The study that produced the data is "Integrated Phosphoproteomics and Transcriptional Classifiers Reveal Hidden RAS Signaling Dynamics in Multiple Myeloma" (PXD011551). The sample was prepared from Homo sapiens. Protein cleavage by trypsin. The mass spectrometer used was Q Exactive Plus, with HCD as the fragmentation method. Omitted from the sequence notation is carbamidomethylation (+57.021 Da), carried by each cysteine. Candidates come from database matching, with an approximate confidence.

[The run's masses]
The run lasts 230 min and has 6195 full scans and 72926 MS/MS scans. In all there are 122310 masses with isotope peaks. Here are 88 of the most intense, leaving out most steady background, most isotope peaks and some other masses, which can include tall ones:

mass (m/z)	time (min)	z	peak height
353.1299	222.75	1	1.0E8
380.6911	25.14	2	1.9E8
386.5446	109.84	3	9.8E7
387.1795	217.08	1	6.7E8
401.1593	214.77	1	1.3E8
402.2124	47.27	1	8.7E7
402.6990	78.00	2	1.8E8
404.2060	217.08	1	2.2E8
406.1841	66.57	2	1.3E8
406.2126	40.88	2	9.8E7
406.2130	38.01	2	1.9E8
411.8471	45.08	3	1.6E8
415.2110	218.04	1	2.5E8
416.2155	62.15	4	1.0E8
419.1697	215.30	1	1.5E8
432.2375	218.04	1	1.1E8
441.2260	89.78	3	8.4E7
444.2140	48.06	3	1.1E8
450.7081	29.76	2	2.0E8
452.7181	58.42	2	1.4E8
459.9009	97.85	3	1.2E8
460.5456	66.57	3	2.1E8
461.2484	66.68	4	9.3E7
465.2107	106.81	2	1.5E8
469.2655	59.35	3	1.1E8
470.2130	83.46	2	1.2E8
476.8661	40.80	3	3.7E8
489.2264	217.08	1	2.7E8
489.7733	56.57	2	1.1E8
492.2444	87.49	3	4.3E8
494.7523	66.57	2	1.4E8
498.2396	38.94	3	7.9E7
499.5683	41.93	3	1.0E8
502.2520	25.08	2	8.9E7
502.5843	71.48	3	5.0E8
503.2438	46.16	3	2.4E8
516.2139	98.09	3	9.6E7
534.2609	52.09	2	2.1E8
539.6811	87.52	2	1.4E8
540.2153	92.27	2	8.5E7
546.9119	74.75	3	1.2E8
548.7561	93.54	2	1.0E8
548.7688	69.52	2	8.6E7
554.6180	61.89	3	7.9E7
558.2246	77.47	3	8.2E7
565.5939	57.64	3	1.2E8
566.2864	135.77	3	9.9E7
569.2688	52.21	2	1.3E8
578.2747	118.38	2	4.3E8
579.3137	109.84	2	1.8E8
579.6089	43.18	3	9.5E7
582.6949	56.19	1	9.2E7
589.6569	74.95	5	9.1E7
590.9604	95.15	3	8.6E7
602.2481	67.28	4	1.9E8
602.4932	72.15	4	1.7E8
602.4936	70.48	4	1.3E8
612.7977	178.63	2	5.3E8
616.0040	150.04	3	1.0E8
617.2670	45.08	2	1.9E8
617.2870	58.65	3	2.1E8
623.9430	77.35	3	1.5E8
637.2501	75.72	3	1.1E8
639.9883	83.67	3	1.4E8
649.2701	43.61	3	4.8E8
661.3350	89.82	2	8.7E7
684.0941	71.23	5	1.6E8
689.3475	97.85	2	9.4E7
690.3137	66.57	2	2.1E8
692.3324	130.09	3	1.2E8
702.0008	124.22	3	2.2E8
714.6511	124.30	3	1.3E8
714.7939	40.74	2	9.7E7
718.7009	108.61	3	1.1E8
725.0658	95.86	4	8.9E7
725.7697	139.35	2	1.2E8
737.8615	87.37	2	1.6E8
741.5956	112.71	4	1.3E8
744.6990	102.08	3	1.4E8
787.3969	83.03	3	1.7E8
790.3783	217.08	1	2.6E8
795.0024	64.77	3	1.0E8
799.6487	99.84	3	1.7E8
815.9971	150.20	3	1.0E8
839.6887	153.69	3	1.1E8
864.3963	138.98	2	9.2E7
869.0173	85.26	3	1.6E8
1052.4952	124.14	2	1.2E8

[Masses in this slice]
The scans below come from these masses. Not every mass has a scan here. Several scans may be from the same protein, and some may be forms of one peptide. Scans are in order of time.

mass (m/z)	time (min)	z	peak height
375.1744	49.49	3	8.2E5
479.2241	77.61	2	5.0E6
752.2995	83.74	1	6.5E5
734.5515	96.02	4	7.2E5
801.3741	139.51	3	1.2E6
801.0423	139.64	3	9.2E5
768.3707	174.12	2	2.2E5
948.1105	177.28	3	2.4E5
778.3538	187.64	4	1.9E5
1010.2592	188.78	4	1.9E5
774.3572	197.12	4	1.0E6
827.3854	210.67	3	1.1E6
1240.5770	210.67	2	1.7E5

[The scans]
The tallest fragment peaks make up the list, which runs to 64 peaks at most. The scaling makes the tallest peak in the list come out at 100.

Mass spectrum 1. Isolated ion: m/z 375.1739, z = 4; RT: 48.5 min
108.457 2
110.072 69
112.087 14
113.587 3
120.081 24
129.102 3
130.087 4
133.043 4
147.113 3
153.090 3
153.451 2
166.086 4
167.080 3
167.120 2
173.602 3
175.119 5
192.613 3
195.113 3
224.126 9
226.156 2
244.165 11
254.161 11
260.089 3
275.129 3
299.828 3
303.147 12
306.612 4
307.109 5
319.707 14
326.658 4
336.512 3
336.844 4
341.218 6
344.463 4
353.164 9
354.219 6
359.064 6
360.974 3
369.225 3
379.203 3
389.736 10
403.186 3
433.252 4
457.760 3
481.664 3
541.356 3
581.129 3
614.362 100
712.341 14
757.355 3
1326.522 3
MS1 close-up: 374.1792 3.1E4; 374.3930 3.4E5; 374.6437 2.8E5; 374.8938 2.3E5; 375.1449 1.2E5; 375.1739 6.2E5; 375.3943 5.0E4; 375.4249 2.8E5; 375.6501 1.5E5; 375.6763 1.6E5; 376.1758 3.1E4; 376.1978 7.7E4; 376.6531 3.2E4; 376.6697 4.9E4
What it could be: {"RPSS[Phospho]TALHQHHF": 0.35, "RPSST[Phospho]ALHQHHF": 0.30, "RPS[Phospho]STALHQHHF": 0.25}
Identified fragments (best match):
immonium H: 110.072
immonium R-NH3: 112.087
immonium F: 120.081
y1+: 166.086
b2+: 254.161
y2+: 303.147
y5++: 353.164
int(HQH): 403.186

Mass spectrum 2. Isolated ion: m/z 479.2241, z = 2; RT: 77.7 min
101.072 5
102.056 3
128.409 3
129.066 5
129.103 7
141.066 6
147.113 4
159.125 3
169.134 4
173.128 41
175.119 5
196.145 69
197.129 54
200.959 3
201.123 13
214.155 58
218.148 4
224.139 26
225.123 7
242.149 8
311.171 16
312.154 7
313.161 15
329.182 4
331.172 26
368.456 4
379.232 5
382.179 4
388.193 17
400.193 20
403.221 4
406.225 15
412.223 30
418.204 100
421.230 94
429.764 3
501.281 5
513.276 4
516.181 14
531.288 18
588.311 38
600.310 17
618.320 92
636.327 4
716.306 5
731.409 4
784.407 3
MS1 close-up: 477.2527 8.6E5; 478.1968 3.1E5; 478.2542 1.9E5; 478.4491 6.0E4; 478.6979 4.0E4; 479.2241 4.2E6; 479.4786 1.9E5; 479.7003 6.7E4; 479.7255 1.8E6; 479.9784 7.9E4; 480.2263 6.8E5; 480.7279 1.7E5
What it could be: {"QLSLSSS[Phospho]R": 0.50, "QLSLSS[Phospho]SR": 0.40, "QLSLS[Phospho]SSR": 0.10}
Identified fragments (best match):
a1+: 101.072
int(LS-CO): 173.128
y1+: 175.119
int(LS): 201.123
a2+: 214.155
b2-H2O+: 224.139
b2-NH3+: 225.123
b2+: 242.149
b3-H2O+: 311.171
b3-NH3+: 312.154
b3+: 329.182
y3-H3PO4+: 331.172
y4-H3PO4+: 418.204
y4+: 516.181
y5-H3PO4+: 531.288
y6-H3PO4+: 618.320
y7-H3PO4+: 731.409

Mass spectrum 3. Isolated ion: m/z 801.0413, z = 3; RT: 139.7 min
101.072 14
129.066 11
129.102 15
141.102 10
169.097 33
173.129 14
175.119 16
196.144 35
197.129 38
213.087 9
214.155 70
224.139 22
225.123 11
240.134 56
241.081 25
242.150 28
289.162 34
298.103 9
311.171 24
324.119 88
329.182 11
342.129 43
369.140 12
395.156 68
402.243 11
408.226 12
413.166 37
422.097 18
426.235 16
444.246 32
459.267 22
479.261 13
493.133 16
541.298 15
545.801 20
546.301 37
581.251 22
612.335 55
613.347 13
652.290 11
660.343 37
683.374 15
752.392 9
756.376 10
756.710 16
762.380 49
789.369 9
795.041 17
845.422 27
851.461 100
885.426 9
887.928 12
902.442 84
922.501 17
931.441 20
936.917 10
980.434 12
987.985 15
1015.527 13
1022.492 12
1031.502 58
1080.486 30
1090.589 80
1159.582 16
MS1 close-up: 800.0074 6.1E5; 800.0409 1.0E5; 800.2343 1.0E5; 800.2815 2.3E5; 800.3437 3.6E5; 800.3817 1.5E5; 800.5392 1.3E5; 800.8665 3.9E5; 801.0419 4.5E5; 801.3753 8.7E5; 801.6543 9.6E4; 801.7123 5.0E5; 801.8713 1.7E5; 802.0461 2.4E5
What it could be: {"QLSLSSSRSS[Phospho]EGSLGGQNSGIGGR": 0.25, "QLSLSS[Phospho]SRSSEGSLGGQNSGIGGR": 0.25, "QLSLSSS[Phospho]RSSEGSLGGQNSGIGGR": 0.25, "QLSLSSSRS[Phospho]SEGSLGGQNSGIGGR": 0.20}
Identified fragments (best match):
a1+: 101.072
y1+: 175.119
a2+: 214.155
b2-H2O+: 224.139
b2-NH3+: 225.123
b2+: 242.150
y3+: 289.162
b3-H2O+: 311.171
b3+: 329.182
y4+: 402.243
y5+: 459.267
y6+: 546.301
y7+: 660.343
precursor-H2O+++: 795.041
y9+: 845.422
y19-H3PO4++: 887.928
y10+: 902.442
y20-H3PO4++: 931.441
y19++: 936.917
y20++: 980.434
y21-H3PO4++: 987.985
y11+: 1015.527
y22-H3PO4++: 1031.502
y22++: 1080.486
y13+: 1159.582

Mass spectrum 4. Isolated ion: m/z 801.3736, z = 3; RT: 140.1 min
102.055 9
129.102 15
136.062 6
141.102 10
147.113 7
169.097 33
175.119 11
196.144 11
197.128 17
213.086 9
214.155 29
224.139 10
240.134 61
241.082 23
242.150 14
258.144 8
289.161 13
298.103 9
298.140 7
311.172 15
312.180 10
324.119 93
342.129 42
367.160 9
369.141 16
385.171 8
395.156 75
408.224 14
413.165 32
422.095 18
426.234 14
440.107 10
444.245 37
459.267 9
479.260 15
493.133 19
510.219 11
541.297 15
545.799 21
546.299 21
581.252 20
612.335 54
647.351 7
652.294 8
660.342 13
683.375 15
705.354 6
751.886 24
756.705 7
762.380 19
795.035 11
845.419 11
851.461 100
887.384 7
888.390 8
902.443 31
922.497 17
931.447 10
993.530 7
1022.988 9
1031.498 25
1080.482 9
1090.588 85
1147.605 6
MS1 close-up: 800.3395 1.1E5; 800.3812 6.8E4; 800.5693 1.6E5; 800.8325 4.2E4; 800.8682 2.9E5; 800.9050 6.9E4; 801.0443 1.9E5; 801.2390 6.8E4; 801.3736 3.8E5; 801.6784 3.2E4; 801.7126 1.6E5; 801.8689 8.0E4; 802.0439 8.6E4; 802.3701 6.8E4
What it could be: {"QLSLS[Phospho]SSRSSEGSLGGQNSGIGGR isolated at M+1": 0.40, "QLSLSS[Phospho]SRSSEGSLGGQNSGIGGR isolated at M+1": 0.15, "QLSLSSSRSSEGS[Phospho]LGGQNSGIGGR isolated at M+1": 0.10, "QLSLSSSRSS[Phospho]EGSLGGQNSGIGGR isolated at M+1": 0.10, "another sequence or form": 0.25}
Identified fragments (best match):
immonium E: 102.055
y1+: 175.119
a2+: 214.155
b2-H2O+: 224.139
b2+: 242.150
y3+: 289.161
b3-H2O+: 311.172
y5+: 459.267
y6+: 546.299
y7+: 660.342
precursor-H2O+++: 795.035
y9+: 845.419
y10+: 902.443
y20-H3PO4++: 931.447
y22-H3PO4++: 1031.498
y22++: 1080.482

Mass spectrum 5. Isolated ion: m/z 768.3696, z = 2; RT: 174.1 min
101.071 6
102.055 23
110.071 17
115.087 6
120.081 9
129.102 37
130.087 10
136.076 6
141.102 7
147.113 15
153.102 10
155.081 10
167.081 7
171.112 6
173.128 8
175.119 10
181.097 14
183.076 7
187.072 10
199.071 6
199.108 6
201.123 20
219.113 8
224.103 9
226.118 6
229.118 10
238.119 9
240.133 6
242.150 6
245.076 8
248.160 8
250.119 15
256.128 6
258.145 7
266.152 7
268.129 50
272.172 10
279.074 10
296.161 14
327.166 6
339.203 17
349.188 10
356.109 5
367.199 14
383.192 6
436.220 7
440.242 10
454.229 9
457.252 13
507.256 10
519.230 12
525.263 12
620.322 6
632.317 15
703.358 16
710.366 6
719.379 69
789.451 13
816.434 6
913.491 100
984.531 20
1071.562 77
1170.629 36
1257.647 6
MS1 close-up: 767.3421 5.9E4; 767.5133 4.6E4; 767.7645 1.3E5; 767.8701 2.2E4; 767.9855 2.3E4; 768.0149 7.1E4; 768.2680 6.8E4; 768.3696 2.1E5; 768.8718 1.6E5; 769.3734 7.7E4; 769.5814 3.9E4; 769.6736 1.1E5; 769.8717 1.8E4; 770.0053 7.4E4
What it could be: {"T[Phospho]PSVSAPLALSCPR": 0.90, "TPS[Phospho]VSAPLALSCPR": 0.10}
Identified fragments (best match):
int(LS-CO): 173.128
y1+: 175.119
b2-H3PO4+: 181.097
int(LS): 201.123
int(SAP-H2O): 238.119
int(VSA-H2O): 240.133
int(SAP): 256.128
int(VSA): 258.145
b3-H3PO4+: 268.129
y2+: 272.172
b2+: 279.074
b4-H3PO4+: 367.199
b5-H3PO4+: 454.229
y8++: 457.252
y4+: 519.230
b6-H3PO4+: 525.263
y12-H2O++: 620.322
y5+: 632.317
y6+: 703.358
precursor-H3PO4++: 719.379
y7+: 816.434
y8+: 913.491
y9+: 984.531
y10+: 1071.562
y11+: 1170.629
y12+: 1257.647

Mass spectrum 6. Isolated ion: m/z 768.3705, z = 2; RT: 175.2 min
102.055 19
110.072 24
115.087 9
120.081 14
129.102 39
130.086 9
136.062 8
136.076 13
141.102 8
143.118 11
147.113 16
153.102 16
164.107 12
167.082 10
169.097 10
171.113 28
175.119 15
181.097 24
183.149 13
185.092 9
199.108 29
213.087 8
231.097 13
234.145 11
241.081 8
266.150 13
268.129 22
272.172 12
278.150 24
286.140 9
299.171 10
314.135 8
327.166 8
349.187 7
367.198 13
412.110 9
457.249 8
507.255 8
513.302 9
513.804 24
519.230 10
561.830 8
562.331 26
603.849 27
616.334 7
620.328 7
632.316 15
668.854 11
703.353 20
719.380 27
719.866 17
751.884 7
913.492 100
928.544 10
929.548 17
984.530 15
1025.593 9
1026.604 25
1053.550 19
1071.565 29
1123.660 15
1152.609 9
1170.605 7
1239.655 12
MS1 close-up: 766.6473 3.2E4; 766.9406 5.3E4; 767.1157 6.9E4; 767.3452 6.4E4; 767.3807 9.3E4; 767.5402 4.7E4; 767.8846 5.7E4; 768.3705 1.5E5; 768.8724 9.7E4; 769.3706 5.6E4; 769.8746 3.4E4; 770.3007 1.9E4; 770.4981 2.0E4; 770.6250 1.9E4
Same precursor as scan 5. A modification may sit on another residue here, which would move the fragments between the two sites. Recurring here: that scan's y1+, y2+, y4+, y5+, y6+, y8+, y8++ and y9+.
What it could be: {"TPSVS[Phospho]APLALSCPR": 0.85, "TPS[Phospho]VSAPLALSCPR": 0.10}
Identified fragments (best match):
int(AP-CO): 141.102
int(PS-H2O): 167.082
int(AP): 169.097
a2+: 171.113
y1+: 175.119
b2-H2O+: 181.097
int(PS): 185.092
b2+: 199.108
b3-H2O+: 268.129
y2+: 272.172
b3+: 286.140
b4-H2O+: 367.198
y8++: 457.249
y4+: 519.230
y12-H3PO4++: 620.328
y5+: 632.316
y13-H3PO4++: 668.854
y6+: 703.353
precursor-H3PO4++: 719.380
y8+: 913.492
y9+: 984.530
y10-H3PO4+: 1053.550
y11-H3PO4+: 1152.609
y12-H3PO4+: 1239.655

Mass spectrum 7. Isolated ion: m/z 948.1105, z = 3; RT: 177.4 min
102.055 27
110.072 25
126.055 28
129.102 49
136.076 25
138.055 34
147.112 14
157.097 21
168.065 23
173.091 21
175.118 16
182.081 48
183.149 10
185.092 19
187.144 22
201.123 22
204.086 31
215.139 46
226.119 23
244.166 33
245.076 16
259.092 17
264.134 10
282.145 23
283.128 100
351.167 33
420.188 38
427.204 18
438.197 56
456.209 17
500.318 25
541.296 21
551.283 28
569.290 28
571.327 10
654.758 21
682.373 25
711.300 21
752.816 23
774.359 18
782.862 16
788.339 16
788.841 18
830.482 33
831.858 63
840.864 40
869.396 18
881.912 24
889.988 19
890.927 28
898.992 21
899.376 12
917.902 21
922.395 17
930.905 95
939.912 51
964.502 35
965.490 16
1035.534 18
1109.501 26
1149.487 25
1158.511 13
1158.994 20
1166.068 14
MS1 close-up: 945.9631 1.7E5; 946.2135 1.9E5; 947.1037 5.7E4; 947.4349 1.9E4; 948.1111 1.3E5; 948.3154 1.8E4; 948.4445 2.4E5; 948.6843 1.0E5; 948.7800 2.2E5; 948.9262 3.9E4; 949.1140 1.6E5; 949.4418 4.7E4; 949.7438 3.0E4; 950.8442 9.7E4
What it could be: {"RSNS[Phospho]SGNLHM[Oxidation]AGLTASPTPPSSSIITY": 0.30, "RS[Phospho]NSSGNLHM[Oxidation]AGLTASPTPPSSSIITY": 0.30, "RSNSS[Phospho]GNLHM[Oxidation]AGLTASPTPPSSSIITY": 0.15, "RSNSSGNLHM[Oxidation]AGLTAS[Phospho]PTPPSSSIITY": 0.15, "another sequence or form": 0.10}
Identified fragments (best match):
immonium H: 110.072
immonium Y: 136.076
y1+: 182.081
int(PPS-H2O): 264.134
int(PPS): 282.145
y2+: 283.128
b4-H3PO4+: 427.204
int(PPSSS): 456.209
int(PPSSSI): 569.290
b12++: 654.758
b13++: 711.300
b14-H2O++: 752.816
b15-H2O++: 788.339
b15-NH3++: 788.841
b16-H2O++: 831.858
b16++: 840.864
b18-H3PO4++: 890.927
b18-H2O++: 930.905
b18++: 939.912
y9+: 964.502
b23-H2O++: 1158.511
b23-NH3++: 1158.994

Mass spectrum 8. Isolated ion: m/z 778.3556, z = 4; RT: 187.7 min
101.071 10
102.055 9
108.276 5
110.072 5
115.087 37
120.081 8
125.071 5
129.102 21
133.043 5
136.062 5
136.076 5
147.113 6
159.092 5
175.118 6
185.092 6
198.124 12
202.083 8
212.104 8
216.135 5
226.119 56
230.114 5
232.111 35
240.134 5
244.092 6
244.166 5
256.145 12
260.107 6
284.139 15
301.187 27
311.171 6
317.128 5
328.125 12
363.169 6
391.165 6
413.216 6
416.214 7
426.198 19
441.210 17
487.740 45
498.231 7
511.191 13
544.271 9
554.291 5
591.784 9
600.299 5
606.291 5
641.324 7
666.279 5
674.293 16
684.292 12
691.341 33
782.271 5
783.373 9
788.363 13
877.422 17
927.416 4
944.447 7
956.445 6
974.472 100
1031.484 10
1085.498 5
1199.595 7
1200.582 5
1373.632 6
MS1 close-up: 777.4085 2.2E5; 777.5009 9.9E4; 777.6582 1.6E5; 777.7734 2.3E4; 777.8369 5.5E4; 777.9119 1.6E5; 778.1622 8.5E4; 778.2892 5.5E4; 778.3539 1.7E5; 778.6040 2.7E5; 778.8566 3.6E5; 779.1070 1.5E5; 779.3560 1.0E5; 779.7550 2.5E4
What it could be: {"SNS[Phospho]GLGGEVSGVM[Oxidation]SKPNVDPQPWFQDGPK": 0.75, "S[Phospho]NSGLGGEVSGVM[Oxidation]SKPNVDPQPWFQDGPK": 0.25}
Identified fragments (best match):
immonium Q: 101.071
immonium E: 102.055
immonium F: 120.081
y1-H2O+: 129.102
y1+: 147.113
immonium W: 159.092
int(PQ-CO): 198.124
b2+: 202.083
int(PN): 212.104
int(SK): 216.135
int(PQ): 226.119
int(QD): 244.092
y2+: 244.166
int(PW-CO): 256.145
int(PW): 284.139
y3+: 301.187
int(PNV): 311.171
b4-H3PO4+: 328.125
int(M[Oxidation]SK): 363.169
int(SGVM[Oxidation]): 391.165
y4+: 416.214
int(PNVD): 426.198
b5-H3PO4+: 441.210
y8++: 487.740
b6-H3PO4+: 498.231
y5+: 544.271
y10-NH3++: 591.784
y10++: 600.299
int(PWFQD): 674.293
b8-H3PO4+: 684.292
y6+: 691.341
b8+: 782.271
y7+: 877.422
b11-H3PO4+: 927.416
y8+: 974.472
y9-NH3+: 1085.498
y10+: 1199.595

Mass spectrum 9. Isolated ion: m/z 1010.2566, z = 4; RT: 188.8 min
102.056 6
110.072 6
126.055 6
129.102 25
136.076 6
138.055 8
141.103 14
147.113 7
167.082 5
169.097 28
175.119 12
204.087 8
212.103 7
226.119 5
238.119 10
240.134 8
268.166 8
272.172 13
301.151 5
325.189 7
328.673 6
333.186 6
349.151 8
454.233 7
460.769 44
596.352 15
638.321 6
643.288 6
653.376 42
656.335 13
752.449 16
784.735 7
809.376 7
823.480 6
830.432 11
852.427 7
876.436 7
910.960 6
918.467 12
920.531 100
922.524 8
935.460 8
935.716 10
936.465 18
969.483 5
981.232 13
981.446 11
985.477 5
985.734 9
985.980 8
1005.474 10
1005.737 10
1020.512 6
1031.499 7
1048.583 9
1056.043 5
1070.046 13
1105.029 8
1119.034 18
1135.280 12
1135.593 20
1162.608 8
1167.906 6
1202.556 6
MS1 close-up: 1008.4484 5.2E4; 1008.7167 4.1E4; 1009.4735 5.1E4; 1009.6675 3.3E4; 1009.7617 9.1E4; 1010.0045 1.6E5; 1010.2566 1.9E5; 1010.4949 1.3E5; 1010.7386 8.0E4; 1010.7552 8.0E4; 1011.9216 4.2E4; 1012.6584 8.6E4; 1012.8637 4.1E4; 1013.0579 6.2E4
What it could be: {"SSEKPTGLWSTASSQRVS[Phospho]PGLPSPNLENGAPAVGPVQPR isolated at M+2": 0.35, "SS[Phospho]EKPTGLWSTASSQRVSPGLPSPNLENGAPAVGPVQPR isolated at M+2": 0.10, "S[Phospho]SEKPTGLWSTASSQRVSPGLPSPNLENGAPAVGPVQPR isolated at M+2": 0.10, "SSEKPTGLWS[Phospho]TASSQRVSPGLPSPNLENGAPAVGPVQPR isolated at M+2": 0.10, "another sequence or form": 0.35}
Identified fragments (best match):
immonium E: 102.056
int(AP-CO): 141.103
int(AP): 169.097
y1+: 175.119
int(PN): 212.103
int(QP): 226.119
int(APA): 240.134
int(PGL): 268.166
y2+: 272.172
int(PNL): 325.189
int(PNLE): 454.233
y9++: 460.769
y5+: 596.352
y6+: 653.376
y7+: 752.449
y8+: 823.480
y24+++: 830.432
b16++: 852.427
y9+: 920.531
b18-H3PO4++: 936.465
y11+: 1048.583
b21-H3PO4++: 1070.046
b21++: 1119.034
b23-NH3++: 1202.556

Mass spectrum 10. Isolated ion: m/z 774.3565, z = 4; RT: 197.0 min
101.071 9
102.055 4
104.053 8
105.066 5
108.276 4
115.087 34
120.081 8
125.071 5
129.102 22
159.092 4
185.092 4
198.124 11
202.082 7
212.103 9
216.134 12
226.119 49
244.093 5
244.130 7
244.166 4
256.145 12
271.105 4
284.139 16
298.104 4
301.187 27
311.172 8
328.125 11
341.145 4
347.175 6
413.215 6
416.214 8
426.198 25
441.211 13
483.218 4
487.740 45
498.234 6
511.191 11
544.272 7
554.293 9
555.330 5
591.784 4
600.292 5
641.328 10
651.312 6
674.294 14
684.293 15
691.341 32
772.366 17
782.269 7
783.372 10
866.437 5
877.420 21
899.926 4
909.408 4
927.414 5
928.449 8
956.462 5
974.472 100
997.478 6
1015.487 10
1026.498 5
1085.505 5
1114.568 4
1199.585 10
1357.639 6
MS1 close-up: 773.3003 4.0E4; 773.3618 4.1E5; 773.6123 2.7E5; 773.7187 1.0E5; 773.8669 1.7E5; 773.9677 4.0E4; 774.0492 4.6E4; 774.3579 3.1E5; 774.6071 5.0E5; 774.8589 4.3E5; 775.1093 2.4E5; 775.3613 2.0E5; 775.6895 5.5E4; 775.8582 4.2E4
What it could be: {"SNS[Phospho]GLGGEVSGVMSKPNVDPQPWFQDGPK": 0.75, "S[Phospho]NSGLGGEVSGVMSKPNVDPQPWFQDGPK": 0.20}
Identified fragments (best match):
immonium Q: 101.071
immonium E: 102.055
immonium M: 104.053
immonium F: 120.081
y1-H2O+: 129.102
immonium W: 159.092
int(PQ-CO): 198.124
b2+: 202.082
int(PN): 212.103
int(SK): 216.134
int(PQ): 226.119
int(QD): 244.093
int(VSG): 244.130
y2+: 244.166
int(PW-CO): 256.145
b3-H3PO4+: 271.105
int(PW): 284.139
y3+: 301.187
int(PNV): 311.172
b4-H3PO4+: 328.125
int(DPQ): 341.145
int(MSK): 347.175
y4+: 416.214
int(PNVD): 426.198
b5-H3PO4+: 441.211
y8++: 487.740
b6-H3PO4+: 498.234
y5+: 544.272
y10-NH3++: 591.784
y10++: 600.292
int(PNVDPQ): 651.312
int(PWFQD): 674.294
b8-H3PO4+: 684.293
y6+: 691.341
b8+: 782.269
y7+: 877.420
b11-H3PO4+: 927.414
y8-H2O+: 956.462
y8+: 974.472
y9-NH3+: 1085.505
y10+: 1199.585

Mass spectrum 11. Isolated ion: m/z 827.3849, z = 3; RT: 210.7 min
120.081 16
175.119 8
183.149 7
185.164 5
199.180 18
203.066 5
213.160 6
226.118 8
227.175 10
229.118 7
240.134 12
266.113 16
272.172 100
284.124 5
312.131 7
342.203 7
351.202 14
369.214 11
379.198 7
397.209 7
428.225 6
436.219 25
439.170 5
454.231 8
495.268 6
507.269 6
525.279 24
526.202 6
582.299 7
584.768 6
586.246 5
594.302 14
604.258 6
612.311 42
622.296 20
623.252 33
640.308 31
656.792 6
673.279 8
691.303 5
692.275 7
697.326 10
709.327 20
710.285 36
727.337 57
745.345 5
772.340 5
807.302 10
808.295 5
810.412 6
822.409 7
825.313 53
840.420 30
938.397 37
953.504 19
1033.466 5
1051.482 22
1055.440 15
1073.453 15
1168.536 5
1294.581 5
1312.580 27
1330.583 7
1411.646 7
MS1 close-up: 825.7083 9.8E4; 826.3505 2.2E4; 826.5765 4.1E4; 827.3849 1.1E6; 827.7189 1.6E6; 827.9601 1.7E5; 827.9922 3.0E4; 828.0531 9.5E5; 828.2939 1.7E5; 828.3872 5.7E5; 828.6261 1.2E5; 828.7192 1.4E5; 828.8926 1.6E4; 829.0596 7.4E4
What it could be: {"EGPLGWSSDGSLGSVLLDSPSS[Phospho]PR": 0.95}
Identified fragments:
y1+: 175.119
int(VL-CO): 185.164
int(LL-CO): 199.180
int(SD): 203.066
int(VL): 213.160
int(LL): 227.175
int(LD): 229.118
b3-H2O+: 266.113
y2+: 272.172
b3+: 284.124
y5++: 312.131
int(LLD): 342.203
a4+: 369.214
b4-H2O+: 379.198
b4+: 397.209
y4-H3PO4+: 428.225
b5-H2O+: 436.219
y3+: 439.170
b5+: 454.231
y5-H3PO4+: 525.279
y4+: 526.202
y6-H3PO4+: 612.311
b6-H2O+: 622.296
y5+: 623.252
b6+: 640.308
y6-H2O+: 692.275
b7-H2O+: 709.327
y6+: 710.285
b7+: 727.337
y7-H2O+: 807.302
y7+: 825.313
y8-H3PO4+: 840.420
y8+: 938.397
y9-H3PO4+: 953.504
y9-H2O+: 1033.466
y9+: 1051.482
b11-H2O+: 1055.440
b11+: 1073.453
b12-H2O+: 1168.536
b14-H2O+: 1312.580
b14+: 1330.583
b15-H2O+: 1411.646

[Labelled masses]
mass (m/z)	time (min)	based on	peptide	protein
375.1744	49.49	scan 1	RPSS[Phospho]TALHQHHF (site uncertain)	LIMD1
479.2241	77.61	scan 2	QLSLSSS[Phospho]R (site uncertain)	LIMD1
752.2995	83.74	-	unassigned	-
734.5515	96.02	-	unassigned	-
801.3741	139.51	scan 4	QLSLS[Phospho]SSRSSEGSLGGQNSGIGGR isolated at M+1 (only a guess)	LIMD1, if the peptide is right
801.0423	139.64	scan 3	QLSLSSSRSS[Phospho]EGSLGGQNSGIGGR (site uncertain)	LIMD1
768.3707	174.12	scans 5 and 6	T[Phospho]PSVSAPLALSCPR (site uncertain)	LIMD1
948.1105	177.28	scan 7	RSNS[Phospho]SGNLHM[Oxidation]AGLTASPTPPSSSIITY (site uncertain)	TLK1
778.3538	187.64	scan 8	SNS[Phospho]GLGGEVSGVM[Oxidation]SKPNVDPQPWFQDGPK (site uncertain)	LIMD1
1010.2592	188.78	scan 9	SSEKPTGLWSTASSQRVS[Phospho]PGLPSPNLENGAPAVGPVQPR isolated at M+2 (only a guess)	LIMD1, if the peptide is right
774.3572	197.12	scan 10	SNS[Phospho]GLGGEVSGVMSKPNVDPQPWFQDGPK (site uncertain)	LIMD1
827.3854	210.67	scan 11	EGPLGWSSDGSLGSVLLDSPSS[Phospho]PR	LIMD1
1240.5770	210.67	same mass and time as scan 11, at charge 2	EGPLGWSSDGSLGSVLLDSPSS[Phospho]PR	LIMD1

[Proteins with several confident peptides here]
- Scans 1, 2, 3, 5, 6, 8, 10 and 11: 6 peptides of LIM domain-containing protein 1 (LIMD1, Q9UGP4). These scans cover residues 231-254, 294-307, 314-342, 403-426 and 665-676 of its 676 residues. Scans 4 and 9 may belong here too.